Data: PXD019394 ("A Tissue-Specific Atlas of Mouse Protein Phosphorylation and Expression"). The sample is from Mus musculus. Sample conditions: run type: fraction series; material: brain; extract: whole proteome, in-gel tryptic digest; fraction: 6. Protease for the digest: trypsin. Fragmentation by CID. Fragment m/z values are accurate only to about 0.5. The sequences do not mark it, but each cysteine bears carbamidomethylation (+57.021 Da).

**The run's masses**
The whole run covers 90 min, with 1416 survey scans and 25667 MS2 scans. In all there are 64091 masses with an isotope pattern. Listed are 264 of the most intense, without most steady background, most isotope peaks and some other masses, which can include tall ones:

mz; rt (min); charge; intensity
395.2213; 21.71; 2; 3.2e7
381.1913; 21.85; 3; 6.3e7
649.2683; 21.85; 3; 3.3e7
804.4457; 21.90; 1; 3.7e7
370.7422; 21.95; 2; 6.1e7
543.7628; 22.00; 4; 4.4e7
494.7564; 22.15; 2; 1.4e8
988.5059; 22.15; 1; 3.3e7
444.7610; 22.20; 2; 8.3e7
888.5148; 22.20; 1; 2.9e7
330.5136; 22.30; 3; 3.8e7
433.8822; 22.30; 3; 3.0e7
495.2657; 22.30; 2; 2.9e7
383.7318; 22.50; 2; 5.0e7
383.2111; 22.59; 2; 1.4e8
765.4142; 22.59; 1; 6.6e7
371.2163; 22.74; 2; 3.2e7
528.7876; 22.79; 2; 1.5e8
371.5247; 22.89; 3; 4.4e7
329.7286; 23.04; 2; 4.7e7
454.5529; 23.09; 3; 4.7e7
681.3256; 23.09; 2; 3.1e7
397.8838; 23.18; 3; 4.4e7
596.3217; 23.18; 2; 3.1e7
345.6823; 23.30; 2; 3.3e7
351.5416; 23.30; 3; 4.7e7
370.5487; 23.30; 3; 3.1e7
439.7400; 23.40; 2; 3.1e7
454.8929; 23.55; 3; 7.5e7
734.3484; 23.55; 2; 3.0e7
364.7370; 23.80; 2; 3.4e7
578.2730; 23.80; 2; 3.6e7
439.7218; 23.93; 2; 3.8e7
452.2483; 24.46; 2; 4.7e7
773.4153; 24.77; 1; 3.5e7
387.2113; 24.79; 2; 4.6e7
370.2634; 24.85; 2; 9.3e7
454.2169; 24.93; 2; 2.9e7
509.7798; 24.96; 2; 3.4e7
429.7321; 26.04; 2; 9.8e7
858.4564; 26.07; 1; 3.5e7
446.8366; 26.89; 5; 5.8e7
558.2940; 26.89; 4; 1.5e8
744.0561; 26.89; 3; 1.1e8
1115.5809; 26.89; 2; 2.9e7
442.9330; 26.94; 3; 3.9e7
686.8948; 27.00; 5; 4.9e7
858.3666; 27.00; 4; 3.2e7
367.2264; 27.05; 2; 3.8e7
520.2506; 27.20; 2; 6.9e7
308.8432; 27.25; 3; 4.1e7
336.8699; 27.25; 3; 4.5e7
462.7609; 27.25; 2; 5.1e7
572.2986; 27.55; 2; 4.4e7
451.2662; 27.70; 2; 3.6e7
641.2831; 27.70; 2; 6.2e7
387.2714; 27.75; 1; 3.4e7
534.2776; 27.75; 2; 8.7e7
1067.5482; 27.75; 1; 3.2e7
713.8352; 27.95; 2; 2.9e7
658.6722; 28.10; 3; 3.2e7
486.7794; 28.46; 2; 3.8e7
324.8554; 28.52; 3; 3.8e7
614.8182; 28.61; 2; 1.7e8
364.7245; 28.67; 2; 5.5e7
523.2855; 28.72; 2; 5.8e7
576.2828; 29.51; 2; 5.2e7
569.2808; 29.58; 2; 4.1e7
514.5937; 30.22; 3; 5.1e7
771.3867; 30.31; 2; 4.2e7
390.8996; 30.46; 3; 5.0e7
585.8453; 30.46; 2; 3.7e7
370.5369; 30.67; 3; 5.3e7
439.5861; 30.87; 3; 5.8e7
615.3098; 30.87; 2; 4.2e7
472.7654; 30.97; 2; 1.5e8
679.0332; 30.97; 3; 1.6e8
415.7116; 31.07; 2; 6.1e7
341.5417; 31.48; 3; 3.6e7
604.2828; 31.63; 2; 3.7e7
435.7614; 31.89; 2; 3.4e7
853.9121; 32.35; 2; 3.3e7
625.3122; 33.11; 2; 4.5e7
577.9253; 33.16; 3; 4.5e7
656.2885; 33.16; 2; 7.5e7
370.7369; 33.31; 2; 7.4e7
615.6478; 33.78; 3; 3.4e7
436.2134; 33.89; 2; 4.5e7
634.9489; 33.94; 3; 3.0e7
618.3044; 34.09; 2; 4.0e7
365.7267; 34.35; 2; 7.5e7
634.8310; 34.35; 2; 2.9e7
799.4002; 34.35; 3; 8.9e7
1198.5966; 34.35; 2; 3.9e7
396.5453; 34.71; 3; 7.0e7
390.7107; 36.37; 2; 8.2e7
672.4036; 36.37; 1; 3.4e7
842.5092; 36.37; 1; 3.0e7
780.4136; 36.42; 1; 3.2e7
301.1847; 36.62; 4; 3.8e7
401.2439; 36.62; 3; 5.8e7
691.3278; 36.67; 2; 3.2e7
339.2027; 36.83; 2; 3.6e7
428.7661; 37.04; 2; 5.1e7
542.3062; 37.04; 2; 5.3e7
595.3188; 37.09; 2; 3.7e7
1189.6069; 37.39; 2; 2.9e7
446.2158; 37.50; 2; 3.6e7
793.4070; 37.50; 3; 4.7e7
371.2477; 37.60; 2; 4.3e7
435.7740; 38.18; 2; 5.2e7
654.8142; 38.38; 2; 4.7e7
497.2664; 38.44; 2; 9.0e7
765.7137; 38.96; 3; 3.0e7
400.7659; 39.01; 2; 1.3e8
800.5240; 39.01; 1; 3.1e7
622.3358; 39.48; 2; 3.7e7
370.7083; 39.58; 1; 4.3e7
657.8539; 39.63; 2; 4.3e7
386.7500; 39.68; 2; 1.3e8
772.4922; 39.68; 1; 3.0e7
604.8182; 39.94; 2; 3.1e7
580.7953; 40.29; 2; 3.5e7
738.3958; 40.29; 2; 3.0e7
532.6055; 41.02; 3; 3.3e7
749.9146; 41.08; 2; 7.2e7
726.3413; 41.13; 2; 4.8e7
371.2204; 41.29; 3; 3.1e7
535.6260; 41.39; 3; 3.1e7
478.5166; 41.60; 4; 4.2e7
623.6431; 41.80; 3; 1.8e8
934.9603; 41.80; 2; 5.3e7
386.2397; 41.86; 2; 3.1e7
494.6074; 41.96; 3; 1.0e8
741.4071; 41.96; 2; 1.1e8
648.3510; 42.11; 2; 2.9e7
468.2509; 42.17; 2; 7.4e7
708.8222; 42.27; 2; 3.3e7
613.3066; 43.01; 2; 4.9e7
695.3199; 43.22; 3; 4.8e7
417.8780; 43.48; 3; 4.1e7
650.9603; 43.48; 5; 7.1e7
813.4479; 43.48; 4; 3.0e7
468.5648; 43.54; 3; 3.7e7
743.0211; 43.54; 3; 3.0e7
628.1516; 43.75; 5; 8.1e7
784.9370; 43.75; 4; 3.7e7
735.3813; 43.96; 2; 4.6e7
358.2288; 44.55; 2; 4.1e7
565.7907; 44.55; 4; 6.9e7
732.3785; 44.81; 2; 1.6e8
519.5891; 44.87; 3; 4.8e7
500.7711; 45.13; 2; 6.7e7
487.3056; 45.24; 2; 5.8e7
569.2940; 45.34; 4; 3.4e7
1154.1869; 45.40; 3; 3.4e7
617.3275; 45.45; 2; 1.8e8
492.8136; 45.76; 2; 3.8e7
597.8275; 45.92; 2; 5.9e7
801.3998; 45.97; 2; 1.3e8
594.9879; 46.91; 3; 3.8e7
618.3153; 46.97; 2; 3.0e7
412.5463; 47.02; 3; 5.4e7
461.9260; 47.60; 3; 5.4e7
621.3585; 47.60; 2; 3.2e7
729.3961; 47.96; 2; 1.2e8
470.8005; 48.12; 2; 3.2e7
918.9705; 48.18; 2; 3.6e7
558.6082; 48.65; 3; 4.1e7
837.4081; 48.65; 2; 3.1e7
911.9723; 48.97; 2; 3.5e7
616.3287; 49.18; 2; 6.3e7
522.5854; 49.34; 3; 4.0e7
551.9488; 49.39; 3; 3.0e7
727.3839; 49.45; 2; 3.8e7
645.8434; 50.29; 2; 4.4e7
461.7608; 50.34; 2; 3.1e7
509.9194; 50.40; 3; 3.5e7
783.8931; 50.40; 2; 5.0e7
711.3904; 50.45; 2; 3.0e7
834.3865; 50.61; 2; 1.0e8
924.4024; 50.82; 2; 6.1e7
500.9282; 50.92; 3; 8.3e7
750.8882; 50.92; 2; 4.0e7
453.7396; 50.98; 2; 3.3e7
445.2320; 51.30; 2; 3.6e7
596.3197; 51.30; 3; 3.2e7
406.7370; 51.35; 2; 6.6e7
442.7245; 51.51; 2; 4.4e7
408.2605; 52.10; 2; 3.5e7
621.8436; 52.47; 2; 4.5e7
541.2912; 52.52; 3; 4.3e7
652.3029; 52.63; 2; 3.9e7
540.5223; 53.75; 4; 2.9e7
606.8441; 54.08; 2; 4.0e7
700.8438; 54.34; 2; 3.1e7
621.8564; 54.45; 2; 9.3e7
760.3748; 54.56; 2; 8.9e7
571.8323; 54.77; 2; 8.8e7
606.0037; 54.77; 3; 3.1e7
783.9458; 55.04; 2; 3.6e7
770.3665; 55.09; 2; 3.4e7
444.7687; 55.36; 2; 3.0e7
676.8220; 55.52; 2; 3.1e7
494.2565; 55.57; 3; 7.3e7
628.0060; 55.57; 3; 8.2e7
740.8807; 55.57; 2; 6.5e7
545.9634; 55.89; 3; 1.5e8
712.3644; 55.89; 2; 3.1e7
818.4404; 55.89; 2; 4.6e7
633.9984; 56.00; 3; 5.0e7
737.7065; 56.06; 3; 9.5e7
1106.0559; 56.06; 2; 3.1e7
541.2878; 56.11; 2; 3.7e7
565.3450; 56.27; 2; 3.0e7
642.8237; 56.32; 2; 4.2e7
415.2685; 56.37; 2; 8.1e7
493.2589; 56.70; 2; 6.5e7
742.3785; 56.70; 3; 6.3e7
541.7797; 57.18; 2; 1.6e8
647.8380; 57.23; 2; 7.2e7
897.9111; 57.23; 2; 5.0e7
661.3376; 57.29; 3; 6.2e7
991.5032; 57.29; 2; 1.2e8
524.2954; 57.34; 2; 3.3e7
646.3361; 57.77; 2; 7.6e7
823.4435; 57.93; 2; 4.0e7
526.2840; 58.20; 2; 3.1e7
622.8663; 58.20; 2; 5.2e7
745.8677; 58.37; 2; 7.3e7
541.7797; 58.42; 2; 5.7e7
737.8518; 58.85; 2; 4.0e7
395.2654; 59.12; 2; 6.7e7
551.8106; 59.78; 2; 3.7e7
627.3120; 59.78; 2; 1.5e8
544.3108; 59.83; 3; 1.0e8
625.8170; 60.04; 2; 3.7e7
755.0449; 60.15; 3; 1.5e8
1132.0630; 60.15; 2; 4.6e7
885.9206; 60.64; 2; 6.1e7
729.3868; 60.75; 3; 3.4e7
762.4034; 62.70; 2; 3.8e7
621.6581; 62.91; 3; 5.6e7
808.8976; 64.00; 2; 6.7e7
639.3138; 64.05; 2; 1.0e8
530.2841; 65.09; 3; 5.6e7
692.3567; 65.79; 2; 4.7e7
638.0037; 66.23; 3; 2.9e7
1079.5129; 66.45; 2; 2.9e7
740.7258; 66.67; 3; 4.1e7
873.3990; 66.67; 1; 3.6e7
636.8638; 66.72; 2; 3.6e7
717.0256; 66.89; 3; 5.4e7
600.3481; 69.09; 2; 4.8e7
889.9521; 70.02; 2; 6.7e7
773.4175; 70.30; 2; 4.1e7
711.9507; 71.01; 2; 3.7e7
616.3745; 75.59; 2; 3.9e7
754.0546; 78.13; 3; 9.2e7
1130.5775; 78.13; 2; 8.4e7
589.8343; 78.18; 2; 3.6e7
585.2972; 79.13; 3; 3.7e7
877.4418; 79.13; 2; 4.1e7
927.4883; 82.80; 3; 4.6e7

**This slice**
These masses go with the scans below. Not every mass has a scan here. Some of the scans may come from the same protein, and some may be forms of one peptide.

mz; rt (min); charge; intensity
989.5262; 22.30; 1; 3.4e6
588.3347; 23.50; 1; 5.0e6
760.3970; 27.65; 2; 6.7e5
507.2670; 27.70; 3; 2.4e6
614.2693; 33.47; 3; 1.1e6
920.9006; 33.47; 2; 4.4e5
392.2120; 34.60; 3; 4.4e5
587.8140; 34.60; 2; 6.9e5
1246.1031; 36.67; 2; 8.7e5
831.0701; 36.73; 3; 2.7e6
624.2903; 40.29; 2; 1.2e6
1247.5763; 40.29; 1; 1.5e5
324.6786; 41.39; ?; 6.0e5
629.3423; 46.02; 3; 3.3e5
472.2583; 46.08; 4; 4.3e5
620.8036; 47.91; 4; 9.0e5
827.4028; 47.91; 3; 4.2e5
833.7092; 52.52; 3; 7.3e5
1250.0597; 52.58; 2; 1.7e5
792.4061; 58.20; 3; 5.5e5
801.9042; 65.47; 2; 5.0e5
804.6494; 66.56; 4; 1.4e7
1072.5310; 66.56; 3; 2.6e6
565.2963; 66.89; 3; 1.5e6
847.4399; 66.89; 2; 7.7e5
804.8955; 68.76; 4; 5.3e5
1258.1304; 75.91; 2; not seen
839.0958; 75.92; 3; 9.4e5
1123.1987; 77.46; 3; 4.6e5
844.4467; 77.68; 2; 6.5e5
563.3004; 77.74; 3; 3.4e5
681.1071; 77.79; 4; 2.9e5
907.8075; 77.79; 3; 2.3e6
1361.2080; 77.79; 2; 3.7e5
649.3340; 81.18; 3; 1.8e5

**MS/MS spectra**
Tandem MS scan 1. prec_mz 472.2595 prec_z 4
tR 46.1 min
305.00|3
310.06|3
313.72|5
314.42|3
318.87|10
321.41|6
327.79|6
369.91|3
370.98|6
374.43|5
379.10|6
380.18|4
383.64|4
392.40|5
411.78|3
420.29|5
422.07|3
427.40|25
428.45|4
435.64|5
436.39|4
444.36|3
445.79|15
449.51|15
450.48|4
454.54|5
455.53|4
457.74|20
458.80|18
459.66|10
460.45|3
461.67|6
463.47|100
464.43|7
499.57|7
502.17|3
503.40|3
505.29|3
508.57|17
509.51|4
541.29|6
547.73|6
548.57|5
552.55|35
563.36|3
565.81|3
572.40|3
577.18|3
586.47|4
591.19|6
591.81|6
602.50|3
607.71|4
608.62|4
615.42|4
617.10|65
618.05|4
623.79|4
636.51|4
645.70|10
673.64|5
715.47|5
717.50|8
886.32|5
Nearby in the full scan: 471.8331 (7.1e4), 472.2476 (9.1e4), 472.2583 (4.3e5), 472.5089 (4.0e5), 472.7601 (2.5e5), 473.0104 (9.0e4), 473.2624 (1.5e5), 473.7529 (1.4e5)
Call: QHSSTLESYLIKPVQR (very high)
Protein: Rho guanine nucleotide exchange factor TIAM2 (Tiam2, Q6ZPF3)
Annotation: 318.87 = b6-H2O^2+, 427.40 = y7^2+ or b8-NH3^2+, 449.51 = y11^3+, 463.47 = b12^3+, 552.55 = y9^2+, 617.10 = y10^2+

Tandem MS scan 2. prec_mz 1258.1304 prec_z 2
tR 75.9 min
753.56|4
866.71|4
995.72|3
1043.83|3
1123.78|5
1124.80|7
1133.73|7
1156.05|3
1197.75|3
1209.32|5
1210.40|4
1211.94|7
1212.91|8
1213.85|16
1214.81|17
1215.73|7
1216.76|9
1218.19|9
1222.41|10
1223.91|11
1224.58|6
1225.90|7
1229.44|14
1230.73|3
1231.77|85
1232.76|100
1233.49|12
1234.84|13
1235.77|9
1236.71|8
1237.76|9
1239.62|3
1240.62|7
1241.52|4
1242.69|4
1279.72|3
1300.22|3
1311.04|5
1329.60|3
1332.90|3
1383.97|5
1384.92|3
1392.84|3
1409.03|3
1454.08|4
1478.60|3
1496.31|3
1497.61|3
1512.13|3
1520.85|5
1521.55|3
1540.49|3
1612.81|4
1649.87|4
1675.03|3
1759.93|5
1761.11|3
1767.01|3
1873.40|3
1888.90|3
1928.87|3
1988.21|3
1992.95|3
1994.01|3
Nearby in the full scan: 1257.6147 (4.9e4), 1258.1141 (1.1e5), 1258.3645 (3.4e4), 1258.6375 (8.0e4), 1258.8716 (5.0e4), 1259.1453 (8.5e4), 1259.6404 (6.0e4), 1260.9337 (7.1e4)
Call: HLNYVEFTQFLQELQLEHAR (high)
Protein: Electrogenic aspartate/glutamate antiporter SLC25A12, mitochondrial (Slc25a12, Q8BH59)
Annotation: 753.56 = y6, 866.71 = y7, 995.72 = y8, 1123.78 = y9, 1279.72 = b10, 1383.97 = y11, 1384.92 = y11 13C, 1392.84 = b11, 1520.85 = b12, 1612.81 = y13, 1649.87 = b13, 1759.93 = y14, 1761.11 = y14 13C, 1888.90 = y15, 1988.21 = y16

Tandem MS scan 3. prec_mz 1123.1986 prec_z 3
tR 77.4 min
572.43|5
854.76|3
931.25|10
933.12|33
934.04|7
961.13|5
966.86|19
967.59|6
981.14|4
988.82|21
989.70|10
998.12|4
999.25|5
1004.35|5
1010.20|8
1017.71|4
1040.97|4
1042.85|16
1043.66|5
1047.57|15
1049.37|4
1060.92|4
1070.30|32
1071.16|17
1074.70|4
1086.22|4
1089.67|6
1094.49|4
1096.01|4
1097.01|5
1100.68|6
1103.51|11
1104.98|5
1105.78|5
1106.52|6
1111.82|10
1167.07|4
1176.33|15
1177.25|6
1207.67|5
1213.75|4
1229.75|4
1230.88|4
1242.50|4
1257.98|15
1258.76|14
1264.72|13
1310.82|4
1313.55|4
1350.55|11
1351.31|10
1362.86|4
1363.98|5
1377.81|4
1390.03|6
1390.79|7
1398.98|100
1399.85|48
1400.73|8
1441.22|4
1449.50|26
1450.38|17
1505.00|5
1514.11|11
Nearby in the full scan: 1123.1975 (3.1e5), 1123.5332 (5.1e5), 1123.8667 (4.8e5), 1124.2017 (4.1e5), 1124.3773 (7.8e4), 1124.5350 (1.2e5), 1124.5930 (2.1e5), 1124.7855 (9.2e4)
Call: DLLETPGQYLVYN[Deamidated]GDLVEYDADHMAQLQR (moderate) or DLLETPGQYLVYNGDLVEYDADHMAQ[Deamidated]LQR (very low) or DLLETPGQYLVYNGDLVEYDADHMAQLQ[Deamidated]R (very low)
Protein: Exocyst complex component 8 (Exoc8, Q6PGF7)
Annotation under the best match: 572.43 = b5, 931.25 = y16^2+, 933.12 = y24^3+, 966.86 = y25^3+, 988.82 = y17^2+, 1047.57 = y27^3+, 1070.30 = y18^2+, 1176.33 = y20^2+, 1229.75 = b11, 1230.88 = b11 13C, 1257.98 = y21^2+, 1350.55 = y23^2+, 1398.98 = y24^2+, 1449.50 = y25^2+, 1514.11 = y26^2+

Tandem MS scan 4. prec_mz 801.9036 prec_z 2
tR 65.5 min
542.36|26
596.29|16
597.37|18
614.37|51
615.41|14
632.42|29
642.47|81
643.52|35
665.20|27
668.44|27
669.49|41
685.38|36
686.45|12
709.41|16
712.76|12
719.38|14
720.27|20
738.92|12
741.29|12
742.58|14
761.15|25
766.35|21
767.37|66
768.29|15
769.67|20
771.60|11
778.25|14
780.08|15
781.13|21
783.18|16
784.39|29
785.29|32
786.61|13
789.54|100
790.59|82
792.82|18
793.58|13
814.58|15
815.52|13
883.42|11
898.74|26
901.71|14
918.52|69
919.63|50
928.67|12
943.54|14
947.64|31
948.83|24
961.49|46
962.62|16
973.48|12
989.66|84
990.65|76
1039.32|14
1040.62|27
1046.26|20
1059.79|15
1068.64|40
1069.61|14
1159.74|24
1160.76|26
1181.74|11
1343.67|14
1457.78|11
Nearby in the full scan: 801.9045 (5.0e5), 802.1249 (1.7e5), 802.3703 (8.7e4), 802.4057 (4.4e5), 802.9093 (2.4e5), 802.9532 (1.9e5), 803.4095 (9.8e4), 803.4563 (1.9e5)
Call: DAQEGLAEFPDGLIK (high)
Protein: Rho guanine nucleotide exchange factor TIAM2 (Tiam2, Q6ZPF3)
Annotation: 596.29 = b6-H2O, 597.37 = b6-NH3, 614.37 = b6, 615.41 = b6 13C, 642.47 = y6, 643.52 = y6 13C, 668.44 = b7-NH3, 685.38 = b7, 686.45 = b7 13C, 789.54 = y7, 814.58 = b8, 918.52 = y8, 919.63 = y8 13C, 943.54 = b9-H2O, 961.49 = b9, 962.62 = b9 13C, 989.66 = y9, 1040.62 = b10-H2O, 1159.74 = y11, 1343.67 = b13

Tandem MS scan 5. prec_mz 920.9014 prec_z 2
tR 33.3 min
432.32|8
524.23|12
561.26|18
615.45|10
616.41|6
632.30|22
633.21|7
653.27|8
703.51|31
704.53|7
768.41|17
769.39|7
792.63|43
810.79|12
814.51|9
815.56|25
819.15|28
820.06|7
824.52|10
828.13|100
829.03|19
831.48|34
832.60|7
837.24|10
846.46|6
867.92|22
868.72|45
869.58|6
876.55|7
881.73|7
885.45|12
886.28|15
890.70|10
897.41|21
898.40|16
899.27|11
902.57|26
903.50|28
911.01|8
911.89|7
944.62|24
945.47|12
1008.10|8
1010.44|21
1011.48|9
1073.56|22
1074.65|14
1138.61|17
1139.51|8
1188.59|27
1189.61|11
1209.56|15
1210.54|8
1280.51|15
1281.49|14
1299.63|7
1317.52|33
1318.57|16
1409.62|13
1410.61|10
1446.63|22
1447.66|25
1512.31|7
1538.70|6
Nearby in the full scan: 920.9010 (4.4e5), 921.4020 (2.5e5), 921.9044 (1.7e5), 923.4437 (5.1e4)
Call: ADAHEEDELQAAEEQR (very high)
Protein: a variant or close relative of Coiled-coil domain-containing protein 93 (Ccdc93, Q7TQK5)
Annotation: 432.32 = y3, 524.23 = b5, 561.26 = y4, 632.30 = y5, 633.21 = y5 13C, 653.27 = b6, 703.51 = y6, 704.53 = y6 13C, 768.41 = b7, 769.39 = b7 13C, 792.63 = y13^2+, 828.13 = y14^2+, 831.48 = y7, 832.60 = y7 13C, 876.55 = y15-H2O^2+, 885.45 = y15^2+, 897.41 = b8, 944.62 = y8, 945.47 = y8 13C, 1010.44 = b9, 1011.48 = b9 13C, 1073.56 = y9, 1074.65 = y9 13C, 1138.61 = b10, 1139.51 = b10 13C, 1188.59 = y10, 1189.61 = y10 13C, 1209.56 = b11, 1210.54 = b11 13C, 1280.51 = b12, 1281.49 = b12 13C, 1299.63 = y11-H2O, 1317.52 = y11, 1318.57 = y11 13C, 1409.62 = b13, 1410.61 = b13 13C, 1446.63 = y12, 1447.66 = y12 13C, 1538.70 = b14

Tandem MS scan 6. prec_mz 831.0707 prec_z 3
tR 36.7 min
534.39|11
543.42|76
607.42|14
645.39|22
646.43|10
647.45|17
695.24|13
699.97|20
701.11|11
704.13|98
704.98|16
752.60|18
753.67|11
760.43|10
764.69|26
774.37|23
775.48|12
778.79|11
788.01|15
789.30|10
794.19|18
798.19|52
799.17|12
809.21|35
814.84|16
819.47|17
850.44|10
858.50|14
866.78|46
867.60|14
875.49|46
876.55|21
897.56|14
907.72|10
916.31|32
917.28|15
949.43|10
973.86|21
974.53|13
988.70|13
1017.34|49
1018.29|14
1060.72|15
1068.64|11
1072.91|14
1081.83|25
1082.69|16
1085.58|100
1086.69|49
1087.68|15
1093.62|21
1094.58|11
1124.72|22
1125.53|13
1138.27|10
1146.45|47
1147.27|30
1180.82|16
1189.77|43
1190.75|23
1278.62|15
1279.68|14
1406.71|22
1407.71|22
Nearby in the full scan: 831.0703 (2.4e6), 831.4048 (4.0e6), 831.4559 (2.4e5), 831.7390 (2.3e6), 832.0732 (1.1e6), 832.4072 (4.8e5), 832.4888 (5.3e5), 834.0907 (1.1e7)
Call: ISEESDVHPVGQQPLTESGEQPK (very high)
Protein: Rho guanine nucleotide exchange factor TIAM2 (Tiam2, Q6ZPF3)
Annotation: 543.42 = y10^2+, 607.42 = y11^2+, 645.39 = y6, 646.43 = y6 13C, 699.97 = y13^2+, 704.13 = b13^2+, 752.60 = b14^2+, 760.43 = b7, 774.37 = y7, 775.48 = y7 13C, 798.19 = y15^2+, 809.21 = b15^2+, 850.44 = b16-H2O^2+, 866.78 = y16^2+, 875.49 = y8, 876.55 = y8 13C, 897.56 = b8, 916.31 = y17^2+, 973.86 = y18^2+, 1017.34 = y19^2+, 1060.72 = b20^2+, 1081.83 = y20^2+, 1085.58 = y10, 1086.69 = y10 13C, 1093.62 = b10, 1094.58 = b10 13C, 1124.72 = b21^2+, 1146.45 = y21^2+, 1189.77 = y22^2+, 1278.62 = b12, 1279.68 = b12 13C, 1406.71 = b13, 1407.71 = b13 13C

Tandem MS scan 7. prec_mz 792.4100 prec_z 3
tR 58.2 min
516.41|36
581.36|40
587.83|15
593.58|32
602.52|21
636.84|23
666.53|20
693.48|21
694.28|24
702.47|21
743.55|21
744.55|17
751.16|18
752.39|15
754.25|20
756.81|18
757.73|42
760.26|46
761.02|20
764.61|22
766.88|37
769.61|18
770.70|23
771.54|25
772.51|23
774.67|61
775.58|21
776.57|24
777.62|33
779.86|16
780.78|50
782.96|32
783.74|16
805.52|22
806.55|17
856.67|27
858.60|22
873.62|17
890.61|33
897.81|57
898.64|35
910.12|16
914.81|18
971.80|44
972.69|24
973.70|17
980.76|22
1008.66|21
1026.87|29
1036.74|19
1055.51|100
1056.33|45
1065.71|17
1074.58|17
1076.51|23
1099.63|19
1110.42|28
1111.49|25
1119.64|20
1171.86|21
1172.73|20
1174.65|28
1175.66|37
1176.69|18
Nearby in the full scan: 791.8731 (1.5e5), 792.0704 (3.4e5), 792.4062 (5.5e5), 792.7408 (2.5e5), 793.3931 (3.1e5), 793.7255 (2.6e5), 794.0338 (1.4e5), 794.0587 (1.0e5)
Call: HQSLDSHPETASIDLNLVLER picked at isotope +1 (low)
Protein: Rho guanine nucleotide exchange factor TIAM2 (Tiam2, Q6ZPF3), if the peptide is right
Annotation: 516.41 = y4, 581.36 = b5, 602.52 = b11^2+, 702.47 = b13^2+, 743.55 = y6, 760.26 = b14^2+, 805.52 = b7, 856.67 = y7, 873.62 = b16^2+, 897.81 = y16^2+, 971.80 = y8, 972.69 = y8 13C, 1055.51 = y19^2+, 1171.86 = y10

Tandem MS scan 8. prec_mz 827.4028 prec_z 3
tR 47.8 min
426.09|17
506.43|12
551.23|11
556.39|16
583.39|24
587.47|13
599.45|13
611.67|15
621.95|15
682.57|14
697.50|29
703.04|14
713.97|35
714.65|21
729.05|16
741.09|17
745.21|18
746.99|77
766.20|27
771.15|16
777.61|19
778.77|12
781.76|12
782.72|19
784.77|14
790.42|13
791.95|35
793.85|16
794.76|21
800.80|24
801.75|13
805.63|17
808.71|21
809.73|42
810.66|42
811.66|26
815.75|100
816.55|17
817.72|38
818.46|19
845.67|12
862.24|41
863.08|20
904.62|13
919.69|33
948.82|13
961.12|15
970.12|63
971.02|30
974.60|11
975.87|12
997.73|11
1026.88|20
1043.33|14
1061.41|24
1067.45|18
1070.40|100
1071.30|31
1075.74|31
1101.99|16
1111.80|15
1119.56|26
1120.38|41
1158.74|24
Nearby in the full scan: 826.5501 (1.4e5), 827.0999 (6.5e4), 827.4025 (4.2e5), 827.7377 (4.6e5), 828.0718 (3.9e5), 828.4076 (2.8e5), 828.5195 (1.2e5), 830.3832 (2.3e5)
Call: ELVSLTDHESEEHYHLTEALK (very high)
Protein: Rho guanine nucleotide exchange factor TIAM2 (Tiam2, Q6ZPF3)
Annotation: 556.39 = b10^2+ or y9^2+, 713.97 = y18^3+, 729.05 = y12^2+, 746.99 = y19^3+, 862.24 = y14^2+, 919.69 = y15^2+, 970.12 = y16^2+, 974.60 = y8, 1026.88 = y17^2+, 1070.40 = y18^2+, 1075.74 = b18^2+, 1119.56 = y19^2+, 1158.74 = b20-H2O^2+

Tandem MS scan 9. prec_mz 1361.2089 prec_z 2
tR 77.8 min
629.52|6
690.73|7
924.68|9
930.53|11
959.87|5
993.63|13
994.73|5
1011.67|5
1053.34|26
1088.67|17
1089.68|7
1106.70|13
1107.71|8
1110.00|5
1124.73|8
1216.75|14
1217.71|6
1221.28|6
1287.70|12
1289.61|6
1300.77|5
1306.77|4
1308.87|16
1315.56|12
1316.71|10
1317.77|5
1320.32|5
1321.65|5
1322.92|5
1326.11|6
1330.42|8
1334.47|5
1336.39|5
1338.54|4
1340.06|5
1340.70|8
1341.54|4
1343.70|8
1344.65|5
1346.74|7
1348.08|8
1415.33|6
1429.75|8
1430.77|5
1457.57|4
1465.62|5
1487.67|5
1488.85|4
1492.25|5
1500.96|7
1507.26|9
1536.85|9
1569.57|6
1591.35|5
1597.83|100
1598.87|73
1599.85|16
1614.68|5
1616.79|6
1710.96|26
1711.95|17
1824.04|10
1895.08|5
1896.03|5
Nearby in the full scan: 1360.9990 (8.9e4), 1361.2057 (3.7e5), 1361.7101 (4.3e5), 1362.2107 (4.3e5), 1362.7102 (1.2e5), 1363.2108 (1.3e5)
Call: SSLESIPLALLPAAAAGASAGEDTAGAGPR (very high)
Protein: Exocyst complex component 8 (Exoc8, Q6PGF7)
Annotation: 629.52 = y7, 930.53 = y10, 993.63 = b10-H2O, 994.73 = b10-H2O 13C, 1011.67 = b10, 1053.34 = y24^2+, 1088.67 = y12, 1089.68 = y12 13C, 1106.70 = b11-H2O, 1124.73 = b11, 1216.75 = y14, 1287.70 = y15, 1308.87 = y29-H2O^2+, 1340.70 = y16-H2O, 1341.54 = y16-H2O 13C, 1429.75 = y17, 1430.77 = y17 13C, 1597.83 = y19, 1598.87 = y19 13C, 1710.96 = y20, 1711.95 = y20 13C, 1824.04 = y21, 1895.08 = y22, 1896.03 = y22 13C

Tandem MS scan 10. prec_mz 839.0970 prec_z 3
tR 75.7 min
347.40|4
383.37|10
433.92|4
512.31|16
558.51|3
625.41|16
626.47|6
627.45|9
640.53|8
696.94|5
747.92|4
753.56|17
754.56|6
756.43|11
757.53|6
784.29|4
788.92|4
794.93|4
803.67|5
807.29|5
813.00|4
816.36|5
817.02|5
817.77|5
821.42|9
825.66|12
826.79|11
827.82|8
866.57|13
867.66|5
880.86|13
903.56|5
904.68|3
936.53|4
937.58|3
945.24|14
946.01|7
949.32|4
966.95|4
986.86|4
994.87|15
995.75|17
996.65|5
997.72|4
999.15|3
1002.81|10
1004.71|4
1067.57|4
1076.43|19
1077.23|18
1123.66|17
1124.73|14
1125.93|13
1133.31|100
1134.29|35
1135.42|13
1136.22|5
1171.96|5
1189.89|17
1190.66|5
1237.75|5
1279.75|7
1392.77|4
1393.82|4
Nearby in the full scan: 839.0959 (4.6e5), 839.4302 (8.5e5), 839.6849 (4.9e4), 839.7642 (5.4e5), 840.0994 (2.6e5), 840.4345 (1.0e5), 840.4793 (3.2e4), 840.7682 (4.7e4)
The same neutral mass as scan 2, at another charge and at about the same time. Shared peaks include that scan's b10, b11, y6, y7, y8 and y9.
Call: HLNYVEFTQFLQELQLEHAR (very high)
Protein: Electrogenic aspartate/glutamate antiporter SLC25A12, mitochondrial (Slc25a12, Q8BH59)
Annotation: 383.37 = y3, 433.92 = y7^2+, 512.31 = y4, 625.41 = y5, 626.47 = y5 13C, 627.45 = b5, 640.53 = b10^2+, 696.94 = b11^2+, 753.56 = y6, 754.56 = y6 13C, 756.43 = b6 or y12^2+, 825.66 = b13^2+, 866.57 = y7, 867.66 = y7 13C, 880.86 = y14^2+, 903.56 = b7, 904.68 = b7 13C, 945.24 = y15^2+, 994.87 = y16^2+, 995.75 = y8, 996.65 = y8 13C, 1002.81 = b16^2+, 1076.43 = y17^2+, 1123.66 = y9, 1124.73 = y9 13C, 1133.31 = y18^2+, 1189.89 = y19^2+, 1279.75 = b10, 1392.77 = b11, 1393.82 = b11 13C

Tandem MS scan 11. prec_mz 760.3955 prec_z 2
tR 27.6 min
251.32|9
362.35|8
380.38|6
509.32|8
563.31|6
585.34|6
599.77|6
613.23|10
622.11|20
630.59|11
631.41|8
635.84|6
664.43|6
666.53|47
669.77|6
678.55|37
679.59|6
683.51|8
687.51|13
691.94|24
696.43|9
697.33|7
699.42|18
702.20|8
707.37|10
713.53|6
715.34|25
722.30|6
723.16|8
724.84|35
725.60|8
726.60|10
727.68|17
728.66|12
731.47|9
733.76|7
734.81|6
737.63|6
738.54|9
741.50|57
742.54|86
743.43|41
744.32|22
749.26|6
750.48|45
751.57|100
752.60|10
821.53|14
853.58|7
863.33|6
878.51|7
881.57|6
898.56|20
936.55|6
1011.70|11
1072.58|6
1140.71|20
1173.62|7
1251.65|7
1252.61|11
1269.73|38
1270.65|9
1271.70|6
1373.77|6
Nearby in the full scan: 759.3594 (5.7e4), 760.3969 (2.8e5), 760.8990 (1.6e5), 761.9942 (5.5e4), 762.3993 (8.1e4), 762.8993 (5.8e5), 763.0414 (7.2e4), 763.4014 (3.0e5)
Call: HLEELQANHTSLK (very high)
Protein: Coiled-coil domain-containing protein 93 (Ccdc93, Q7TQK5)
Annotation: 251.32 = b2, 362.35 = b3-H2O, 380.38 = b3, 509.32 = b4, 585.34 = y5, 687.51 = b12^2+, 691.94 = y12^2+, 699.42 = y6, 750.48 = b6, 751.57 = precursor-H2O^2+, 821.53 = b7, 881.57 = y8-NH3, 898.56 = y8, 1011.70 = y9, 1072.58 = b9, 1140.71 = y10, 1173.62 = b10, 1251.65 = y11-H2O, 1252.61 = y11-NH3, 1269.73 = y11, 1270.65 = y11 13C, 1373.77 = b12

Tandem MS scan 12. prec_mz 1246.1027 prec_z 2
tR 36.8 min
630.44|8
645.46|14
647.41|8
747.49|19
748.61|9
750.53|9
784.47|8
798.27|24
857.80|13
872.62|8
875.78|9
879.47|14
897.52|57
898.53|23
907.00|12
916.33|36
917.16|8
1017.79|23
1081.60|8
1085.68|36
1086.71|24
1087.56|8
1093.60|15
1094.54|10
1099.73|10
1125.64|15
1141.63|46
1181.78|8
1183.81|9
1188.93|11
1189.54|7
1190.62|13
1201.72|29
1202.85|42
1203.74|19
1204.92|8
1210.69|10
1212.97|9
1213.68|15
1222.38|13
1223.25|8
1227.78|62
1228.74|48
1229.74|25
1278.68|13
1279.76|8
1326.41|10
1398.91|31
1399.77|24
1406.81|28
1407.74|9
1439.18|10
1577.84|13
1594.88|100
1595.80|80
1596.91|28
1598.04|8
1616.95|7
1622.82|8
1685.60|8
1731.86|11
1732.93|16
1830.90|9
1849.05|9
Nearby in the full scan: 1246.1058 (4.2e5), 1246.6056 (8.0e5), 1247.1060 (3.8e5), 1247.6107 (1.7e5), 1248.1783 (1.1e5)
Same neutral mass as scan 6, in a different charge state and at about the same time. Recurring here: scan 6's b12, b13, y6, y10, y15^2+, y17^2+, y20^2+ and y22^2+.
Call: ISEESDVHPVGQQPLTESGEQPK (high)
Protein: Rho guanine nucleotide exchange factor TIAM2 (Tiam2, Q6ZPF3)
Annotation: 645.46 = y6, 798.27 = y15^2+, 879.47 = b8-H2O, 897.52 = b8, 898.53 = b8 13C, 916.33 = y17^2+, 1081.60 = y20^2+, 1085.68 = y10, 1086.71 = y10 13C, 1093.60 = b10, 1094.54 = b10 13C, 1189.54 = y22^2+, 1213.68 = y11, 1278.68 = b12, 1279.76 = b12 13C, 1398.91 = y13, 1399.77 = y13 13C, 1406.81 = b13, 1407.74 = b13 13C, 1594.88 = y15, 1595.80 = y15 13C, 1616.95 = b15, 1731.86 = y16, 1830.90 = y17

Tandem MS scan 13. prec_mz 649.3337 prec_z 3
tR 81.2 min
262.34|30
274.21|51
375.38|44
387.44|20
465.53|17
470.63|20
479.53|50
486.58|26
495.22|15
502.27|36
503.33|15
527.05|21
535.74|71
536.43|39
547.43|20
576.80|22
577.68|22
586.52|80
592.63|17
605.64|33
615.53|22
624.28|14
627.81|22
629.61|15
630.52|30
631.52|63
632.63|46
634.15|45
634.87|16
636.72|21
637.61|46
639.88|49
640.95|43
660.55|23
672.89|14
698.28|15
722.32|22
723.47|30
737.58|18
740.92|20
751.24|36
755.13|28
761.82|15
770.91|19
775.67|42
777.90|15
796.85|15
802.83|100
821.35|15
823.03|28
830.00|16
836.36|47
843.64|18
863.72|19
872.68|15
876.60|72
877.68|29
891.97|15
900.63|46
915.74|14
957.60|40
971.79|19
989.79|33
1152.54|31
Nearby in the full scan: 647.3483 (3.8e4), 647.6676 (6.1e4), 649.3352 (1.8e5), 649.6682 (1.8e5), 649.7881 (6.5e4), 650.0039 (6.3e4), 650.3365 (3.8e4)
Call: no confident match

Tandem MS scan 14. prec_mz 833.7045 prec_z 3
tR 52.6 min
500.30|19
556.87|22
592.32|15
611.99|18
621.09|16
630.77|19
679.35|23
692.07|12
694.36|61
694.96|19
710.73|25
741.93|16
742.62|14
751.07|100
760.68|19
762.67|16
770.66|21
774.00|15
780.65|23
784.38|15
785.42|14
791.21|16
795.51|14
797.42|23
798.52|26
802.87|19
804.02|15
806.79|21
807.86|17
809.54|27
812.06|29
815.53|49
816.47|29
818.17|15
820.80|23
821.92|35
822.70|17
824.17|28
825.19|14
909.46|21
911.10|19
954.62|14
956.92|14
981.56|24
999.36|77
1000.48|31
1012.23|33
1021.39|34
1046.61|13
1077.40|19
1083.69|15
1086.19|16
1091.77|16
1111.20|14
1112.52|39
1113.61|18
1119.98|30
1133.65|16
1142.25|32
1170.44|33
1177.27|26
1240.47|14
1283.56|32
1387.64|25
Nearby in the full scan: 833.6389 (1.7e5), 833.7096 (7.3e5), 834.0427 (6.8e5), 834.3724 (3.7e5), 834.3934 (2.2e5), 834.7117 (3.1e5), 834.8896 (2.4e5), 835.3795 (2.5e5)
Call: SEIEGRPETIFQLCCSDSENK (high)
Protein: Rho guanine nucleotide exchange factor TIAM2 (Tiam2, Q6ZPF3)
Annotation: 500.30 = b9^2+ or y8^2+, 556.87 = b10^2+ or y9^2+, 592.32 = y5, 621.09 = y10^2+, 679.35 = y6, 694.36 = y11^2+ or b12^2+, 741.93 = b13-H2O^2+ or y12-H2O^2+, 751.07 = y12^2+ or b13^2+, 821.92 = b14-H2O^2+, 911.10 = b15^2+, 954.62 = b16^2+, 999.36 = y8, 1000.48 = y8 13C, 1012.23 = b17^2+, 1021.39 = y17^2+, 1046.61 = b18-H2O^2+, 1111.20 = b19-H2O^2+, 1112.52 = y9 or b10, 1119.98 = b19^2+, 1142.25 = y19^2+, 1177.27 = b20^2+, 1240.47 = y10, 1387.64 = b12 or y11

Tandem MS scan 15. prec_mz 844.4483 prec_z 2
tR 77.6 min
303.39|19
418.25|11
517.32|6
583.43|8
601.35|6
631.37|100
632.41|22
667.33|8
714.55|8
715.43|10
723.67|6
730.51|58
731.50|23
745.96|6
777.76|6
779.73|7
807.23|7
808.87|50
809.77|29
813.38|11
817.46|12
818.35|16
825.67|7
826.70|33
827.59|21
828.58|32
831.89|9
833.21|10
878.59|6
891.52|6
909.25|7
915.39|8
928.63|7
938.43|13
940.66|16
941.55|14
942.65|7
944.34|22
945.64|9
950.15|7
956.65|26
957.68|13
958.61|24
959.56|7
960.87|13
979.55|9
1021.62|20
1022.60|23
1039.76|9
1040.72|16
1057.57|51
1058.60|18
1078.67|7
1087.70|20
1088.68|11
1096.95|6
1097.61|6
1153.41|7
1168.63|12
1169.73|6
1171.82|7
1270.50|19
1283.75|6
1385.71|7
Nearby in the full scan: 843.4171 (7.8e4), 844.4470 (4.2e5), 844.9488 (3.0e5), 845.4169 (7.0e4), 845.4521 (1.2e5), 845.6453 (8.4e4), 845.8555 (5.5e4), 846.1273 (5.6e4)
Call: ELINMMLLVNVDQR (very high)
Protein: Serine/threonine-protein kinase DCLK1 (Dclk1, Q9JLM8)
Annotation: 303.39 = y2, 418.25 = y3, 517.32 = y4, 583.43 = b5-H2O, 601.35 = b5, 631.37 = y5, 632.41 = y5 13C, 715.43 = b6-NH3, 723.67 = y12^2+, 730.51 = y6, 731.50 = y6 13C, 825.67 = y7-H2O, 828.58 = b7-NH3, 940.66 = b8-H2O, 956.65 = y8, 957.68 = y8 13C, 958.61 = b8, 959.56 = b8 13C, 1040.72 = b9-NH3, 1057.57 = b9, 1058.60 = b9 13C, 1087.70 = y9, 1088.68 = y9 13C, 1171.82 = b10, 1385.71 = b12

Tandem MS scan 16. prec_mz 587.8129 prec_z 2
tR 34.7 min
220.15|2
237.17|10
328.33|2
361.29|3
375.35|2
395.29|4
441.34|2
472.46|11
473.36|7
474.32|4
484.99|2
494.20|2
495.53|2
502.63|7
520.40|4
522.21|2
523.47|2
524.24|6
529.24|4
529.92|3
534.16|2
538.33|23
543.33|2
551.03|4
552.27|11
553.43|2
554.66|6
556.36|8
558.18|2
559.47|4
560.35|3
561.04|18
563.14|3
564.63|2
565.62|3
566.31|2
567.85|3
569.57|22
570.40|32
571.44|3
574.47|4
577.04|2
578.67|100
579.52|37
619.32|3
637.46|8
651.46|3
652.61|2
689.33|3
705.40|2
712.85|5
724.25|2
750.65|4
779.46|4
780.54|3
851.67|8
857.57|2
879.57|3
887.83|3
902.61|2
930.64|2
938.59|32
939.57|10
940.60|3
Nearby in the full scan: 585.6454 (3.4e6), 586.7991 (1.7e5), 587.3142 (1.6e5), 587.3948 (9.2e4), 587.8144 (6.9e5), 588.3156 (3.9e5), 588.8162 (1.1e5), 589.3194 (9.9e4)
Call: VHSTLLEYGR (very high)
Protein: Coiled-coil domain-containing protein 93 (Ccdc93, Q7TQK5)
Annotation: 237.17 = b2, 395.29 = y3, 472.46 = b8^2+, 520.40 = b5-H2O, 524.24 = y4, 538.33 = b5, 578.67 = precursor-H2O^2+, 619.32 = y5-H2O, 637.46 = y5, 651.46 = b6, 780.54 = b7, 938.59 = y8, 939.57 = y8 13C

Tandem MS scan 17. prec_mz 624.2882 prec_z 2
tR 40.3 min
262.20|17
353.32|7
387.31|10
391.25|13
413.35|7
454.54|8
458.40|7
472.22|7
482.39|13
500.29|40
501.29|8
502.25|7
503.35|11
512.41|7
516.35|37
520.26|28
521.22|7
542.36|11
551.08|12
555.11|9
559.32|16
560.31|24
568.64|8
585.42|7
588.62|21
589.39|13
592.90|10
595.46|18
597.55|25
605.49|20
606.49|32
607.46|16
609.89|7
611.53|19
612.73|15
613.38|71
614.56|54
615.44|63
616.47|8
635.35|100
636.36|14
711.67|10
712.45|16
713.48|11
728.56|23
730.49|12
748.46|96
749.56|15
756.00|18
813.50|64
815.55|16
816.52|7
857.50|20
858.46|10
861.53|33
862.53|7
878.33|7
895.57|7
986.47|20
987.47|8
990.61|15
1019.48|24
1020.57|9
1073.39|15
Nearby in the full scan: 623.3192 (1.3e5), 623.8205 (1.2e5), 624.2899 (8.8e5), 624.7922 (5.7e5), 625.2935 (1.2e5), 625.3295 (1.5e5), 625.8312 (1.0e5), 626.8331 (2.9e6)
Call: GAEELLDEESR (very high)
Protein: a variant or close relative of Coiled-coil domain-containing protein 93 (Ccdc93, Q7TQK5)
Annotation: 262.20 = y2, 387.31 = b4, 391.25 = y3, 472.22 = a5, 500.29 = b5, 501.29 = b5 13C, 520.26 = y4, 521.22 = y4 13C, 560.31 = y9^2+, 585.42 = a6, 595.46 = b6-H2O, 613.38 = b6, 615.44 = precursor-H2O^2+, 635.35 = y5, 636.36 = y5 13C, 728.56 = b7, 748.46 = y6, 749.56 = y6 13C, 857.50 = b8, 858.46 = b8 13C, 861.53 = y7, 862.53 = y7 13C, 986.47 = b9, 987.47 = b9 13C, 990.61 = y8, 1073.39 = b10

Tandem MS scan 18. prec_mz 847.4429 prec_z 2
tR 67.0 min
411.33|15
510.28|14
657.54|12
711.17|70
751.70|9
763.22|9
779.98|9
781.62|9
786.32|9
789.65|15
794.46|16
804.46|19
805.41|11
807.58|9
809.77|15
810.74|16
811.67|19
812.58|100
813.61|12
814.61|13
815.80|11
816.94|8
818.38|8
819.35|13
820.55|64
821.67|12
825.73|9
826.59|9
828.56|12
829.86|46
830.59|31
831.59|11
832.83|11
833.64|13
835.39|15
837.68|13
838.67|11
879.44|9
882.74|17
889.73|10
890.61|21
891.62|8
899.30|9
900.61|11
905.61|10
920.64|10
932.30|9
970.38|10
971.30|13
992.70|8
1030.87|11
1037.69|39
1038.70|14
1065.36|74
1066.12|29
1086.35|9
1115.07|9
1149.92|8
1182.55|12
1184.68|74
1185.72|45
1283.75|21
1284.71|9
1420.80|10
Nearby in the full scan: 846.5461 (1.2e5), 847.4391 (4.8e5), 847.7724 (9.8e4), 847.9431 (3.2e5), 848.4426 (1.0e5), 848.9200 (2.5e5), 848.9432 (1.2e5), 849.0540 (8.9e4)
Call: LCHVFFTSLLETAR (very high)
Protein: Exocyst complex component 8 (Exoc8, Q6PGF7)
Annotation: 411.33 = b3, 510.28 = b4, 657.54 = b5, 711.17 = y12^2+, 789.65 = y7, 804.46 = b6, 805.41 = b6 13C, 890.61 = y8, 891.62 = y8 13C, 905.61 = b7, 1037.69 = y9, 1038.70 = y9 13C, 1184.68 = y10, 1185.72 = y10 13C, 1283.75 = y11, 1284.71 = y11 13C, 1420.80 = y12

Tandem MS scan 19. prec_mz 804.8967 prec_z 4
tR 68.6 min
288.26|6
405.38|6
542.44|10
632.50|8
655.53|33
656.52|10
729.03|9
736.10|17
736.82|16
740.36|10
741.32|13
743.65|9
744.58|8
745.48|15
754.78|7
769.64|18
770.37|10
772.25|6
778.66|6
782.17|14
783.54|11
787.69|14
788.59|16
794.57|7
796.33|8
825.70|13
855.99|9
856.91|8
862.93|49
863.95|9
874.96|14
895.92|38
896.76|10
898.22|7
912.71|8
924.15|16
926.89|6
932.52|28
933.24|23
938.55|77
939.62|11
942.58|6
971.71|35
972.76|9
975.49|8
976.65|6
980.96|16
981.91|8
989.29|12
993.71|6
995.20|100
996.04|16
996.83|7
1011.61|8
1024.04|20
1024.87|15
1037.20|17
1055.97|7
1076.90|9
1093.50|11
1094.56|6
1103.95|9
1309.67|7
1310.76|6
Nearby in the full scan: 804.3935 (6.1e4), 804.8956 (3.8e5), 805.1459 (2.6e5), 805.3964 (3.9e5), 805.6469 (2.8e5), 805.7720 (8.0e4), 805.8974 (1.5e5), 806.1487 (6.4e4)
Call: FSAVQVLEHPWVNDDGLPEN[Deamidated]EHQLSVAGK (low) or FSAVQVLEHPWVNDDGLPENEHQ[Deamidated]LSVAGK (very low)
Protein: Serine/threonine-protein kinase DCLK1 (Dclk1, Q9JLM8)
Annotation under the best match: 405.38 = b4, 542.44 = y10^2+, 632.50 = b6, 655.53 = y12^2+, 740.36 = y14^2+, 745.48 = b7, 895.92 = y24^3+, 898.22 = b16^2+, 912.71 = y17^2+, 938.55 = y25^3+, 995.20 = y27^3+, 1011.61 = b9, 1024.04 = y28^3+, 1103.95 = y20^2+, 1309.67 = y12, 1310.76 = y12 13C

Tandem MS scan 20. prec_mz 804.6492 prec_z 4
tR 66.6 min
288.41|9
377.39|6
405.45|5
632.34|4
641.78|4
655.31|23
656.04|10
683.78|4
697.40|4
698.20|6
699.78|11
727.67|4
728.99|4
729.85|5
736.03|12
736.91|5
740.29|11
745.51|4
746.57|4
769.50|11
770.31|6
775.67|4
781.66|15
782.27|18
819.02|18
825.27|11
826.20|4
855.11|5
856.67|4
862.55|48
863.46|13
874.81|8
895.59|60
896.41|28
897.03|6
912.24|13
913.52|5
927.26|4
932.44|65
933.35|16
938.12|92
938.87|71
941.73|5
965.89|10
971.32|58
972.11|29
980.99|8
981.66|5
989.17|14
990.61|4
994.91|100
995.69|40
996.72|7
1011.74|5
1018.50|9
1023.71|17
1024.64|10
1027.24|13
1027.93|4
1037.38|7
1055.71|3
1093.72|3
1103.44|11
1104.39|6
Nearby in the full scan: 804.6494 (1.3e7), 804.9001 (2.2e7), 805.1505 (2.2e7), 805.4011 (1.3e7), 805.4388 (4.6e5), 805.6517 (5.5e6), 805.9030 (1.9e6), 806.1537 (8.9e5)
Call: FSAVQVLEHPWVNDDGLPENEHQLSVAGK (very high)
Protein: Serine/threonine-protein kinase DCLK1 (Dclk1, Q9JLM8)
Annotation: 632.34 = b6, 736.03 = y20^3+, 740.29 = y14^2+, 745.51 = b7, 781.66 = y21^3+, 855.11 = y16^2+, 862.55 = y23^3+, 895.59 = y24^3+, 912.24 = y17^2+, 938.12 = y25^3+, 994.91 = y27^3+, 1023.71 = y28^3+, 1103.44 = y20^2+

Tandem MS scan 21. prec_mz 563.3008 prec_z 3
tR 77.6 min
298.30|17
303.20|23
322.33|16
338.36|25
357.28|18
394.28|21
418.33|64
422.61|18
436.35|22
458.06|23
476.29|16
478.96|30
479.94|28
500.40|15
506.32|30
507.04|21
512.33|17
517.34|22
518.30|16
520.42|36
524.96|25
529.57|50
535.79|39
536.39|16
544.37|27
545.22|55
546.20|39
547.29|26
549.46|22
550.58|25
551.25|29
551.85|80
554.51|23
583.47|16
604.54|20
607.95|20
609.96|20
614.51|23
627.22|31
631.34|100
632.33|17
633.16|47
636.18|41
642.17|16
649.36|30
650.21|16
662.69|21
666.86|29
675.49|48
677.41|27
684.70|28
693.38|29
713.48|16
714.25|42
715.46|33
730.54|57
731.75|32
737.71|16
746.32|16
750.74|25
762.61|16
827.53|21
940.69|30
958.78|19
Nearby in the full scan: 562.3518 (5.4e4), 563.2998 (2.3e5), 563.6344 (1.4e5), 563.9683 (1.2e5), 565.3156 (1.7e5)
The same neutral mass as scan 15, in a different charge state and at about the same time. Shared peaks include scan 15's b8, y2, y3, y4, y5 and y6.
Call: ELINMMLLVNVDQR (very high)
Protein: Serine/threonine-protein kinase DCLK1 (Dclk1, Q9JLM8)
Annotation: 303.20 = y2, 338.36 = b3-H2O, 418.33 = y3, 422.61 = y7^2+, 478.96 = y8^2+, 517.34 = y4, 520.42 = b9-H2O^2+, 529.57 = b9^2+, 544.37 = y9^2+, 583.47 = b5-H2O, 609.96 = y10^2+, 627.22 = b11-H2O^2+, 631.34 = y5, 632.33 = y5 13C, 636.18 = b11^2+, 666.86 = y11^2+, 693.38 = b12^2+, 713.48 = y6-NH3, 730.54 = y6, 958.78 = b8

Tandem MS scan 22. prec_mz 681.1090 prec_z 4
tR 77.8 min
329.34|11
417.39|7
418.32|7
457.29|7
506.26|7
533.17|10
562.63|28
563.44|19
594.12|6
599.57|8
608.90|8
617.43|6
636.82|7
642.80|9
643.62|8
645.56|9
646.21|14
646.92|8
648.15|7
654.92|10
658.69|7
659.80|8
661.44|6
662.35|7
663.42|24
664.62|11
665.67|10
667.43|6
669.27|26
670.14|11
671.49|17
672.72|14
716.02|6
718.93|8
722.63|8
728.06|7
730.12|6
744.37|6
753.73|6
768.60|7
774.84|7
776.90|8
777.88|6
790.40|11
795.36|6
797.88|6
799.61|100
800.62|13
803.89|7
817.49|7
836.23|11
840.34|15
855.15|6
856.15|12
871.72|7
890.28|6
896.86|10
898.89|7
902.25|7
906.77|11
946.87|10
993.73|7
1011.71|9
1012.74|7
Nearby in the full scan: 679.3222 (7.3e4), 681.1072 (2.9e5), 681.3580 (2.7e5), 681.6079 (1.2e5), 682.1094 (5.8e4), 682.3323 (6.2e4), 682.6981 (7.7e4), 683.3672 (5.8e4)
Call: SSLESIPLALLPAAAAGASAGEDTAGAGPR (high)
Protein: Exocyst complex component 8 (Exoc8, Q6PGF7)
Annotation: 329.34 = y3, 417.39 = b4, 457.29 = y5, 617.43 = b6, 744.37 = y8, 790.40 = y19-H2O^2+, 799.61 = y19^2+, 856.15 = y20^2+, 896.86 = b20^2+, 1011.71 = b10

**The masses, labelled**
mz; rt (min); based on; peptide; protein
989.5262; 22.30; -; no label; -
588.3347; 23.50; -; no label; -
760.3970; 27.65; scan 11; HLEELQANHTSLK; Ccdc93
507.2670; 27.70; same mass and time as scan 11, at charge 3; HLEELQANHTSLK; Ccdc93
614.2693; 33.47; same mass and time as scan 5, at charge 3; ADAHEEDELQAAEEQR; a variant or close relative of Ccdc93
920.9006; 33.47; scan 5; ADAHEEDELQAAEEQR; a variant or close relative of Ccdc93
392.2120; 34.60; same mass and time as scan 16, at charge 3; VHSTLLEYGR; Ccdc93
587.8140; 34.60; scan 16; VHSTLLEYGR; Ccdc93
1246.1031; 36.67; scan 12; ISEESDVHPVGQQPLTESGEQPK; Tiam2
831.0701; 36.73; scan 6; ISEESDVHPVGQQPLTESGEQPK; Tiam2
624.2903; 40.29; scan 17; GAEELLDEESR; a variant or close relative of Ccdc93
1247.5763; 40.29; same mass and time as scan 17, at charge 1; GAEELLDEESR; a variant or close relative of Ccdc93
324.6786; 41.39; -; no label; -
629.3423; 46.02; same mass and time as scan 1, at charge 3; QHSSTLESYLIKPVQR; Tiam2
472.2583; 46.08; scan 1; QHSSTLESYLIKPVQR; Tiam2
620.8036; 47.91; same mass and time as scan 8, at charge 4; ELVSLTDHESEEHYHLTEALK; Tiam2
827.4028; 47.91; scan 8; ELVSLTDHESEEHYHLTEALK; Tiam2
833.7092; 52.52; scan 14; SEIEGRPETIFQLCCSDSENK; Tiam2
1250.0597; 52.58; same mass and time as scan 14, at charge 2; SEIEGRPETIFQLCCSDSENK; Tiam2
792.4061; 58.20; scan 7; HQSLDSHPETASIDLNLVLER picked at isotope +1 (only a guess); Tiam2, if the peptide is right
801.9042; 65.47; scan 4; DAQEGLAEFPDGLIK; Tiam2
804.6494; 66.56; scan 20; FSAVQVLEHPWVNDDGLPENEHQLSVAGK; Dclk1
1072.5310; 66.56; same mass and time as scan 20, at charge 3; FSAVQVLEHPWVNDDGLPENEHQLSVAGK; Dclk1
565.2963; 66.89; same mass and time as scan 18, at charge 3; LCHVFFTSLLETAR; Exoc8
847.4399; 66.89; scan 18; LCHVFFTSLLETAR; Exoc8
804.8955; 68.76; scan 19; FSAVQVLEHPWVNDDGLPEN[Deamidated]EHQLSVAGK (site uncertain); Dclk1
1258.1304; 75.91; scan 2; HLNYVEFTQFLQELQLEHAR; Slc25a12
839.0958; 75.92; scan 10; HLNYVEFTQFLQELQLEHAR; Slc25a12
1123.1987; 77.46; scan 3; DLLETPGQYLVYN[Deamidated]GDLVEYDADHMAQLQR (site uncertain); Exoc8
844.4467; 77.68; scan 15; ELINMMLLVNVDQR; Dclk1
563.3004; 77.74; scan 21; ELINMMLLVNVDQR; Dclk1
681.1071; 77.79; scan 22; SSLESIPLALLPAAAAGASAGEDTAGAGPR; Exoc8
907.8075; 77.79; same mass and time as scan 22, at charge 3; SSLESIPLALLPAAAAGASAGEDTAGAGPR; Exoc8
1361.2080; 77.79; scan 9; SSLESIPLALLPAAAAGASAGEDTAGAGPR; Exoc8
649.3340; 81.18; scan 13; no label; -

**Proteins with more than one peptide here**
- Scans 1, 4, 6, 8, 12 and 14: 5 peptides of Rho guanine nucleotide exchange factor TIAM2 (Tiam2, Q6ZPF3). These scans cover residues 1257-1272, 1282-1302, 1444-1464, 1570-1584 and 1618-1640 of its 1715 residues. Scan 7 may belong here too.
- Scans 3, 9, 18 and 22: 3 peptides of Exocyst complex component 8 (Exoc8, Q6PGF7). These scans cover residues 92-121, 165-193 and 450-463 of its 716 residues.
- Scans 5, 11, 16 and 17: 4 peptides of Coiled-coil domain-containing protein 93 (Ccdc93, Q7TQK5) or of its close relatives.
- Scans 15, 19, 20 and 21: 2 peptides of Serine/threonine-protein kinase DCLK1 (Dclk1, Q9JLM8). These scans cover residues 638-680 of its 756 residues.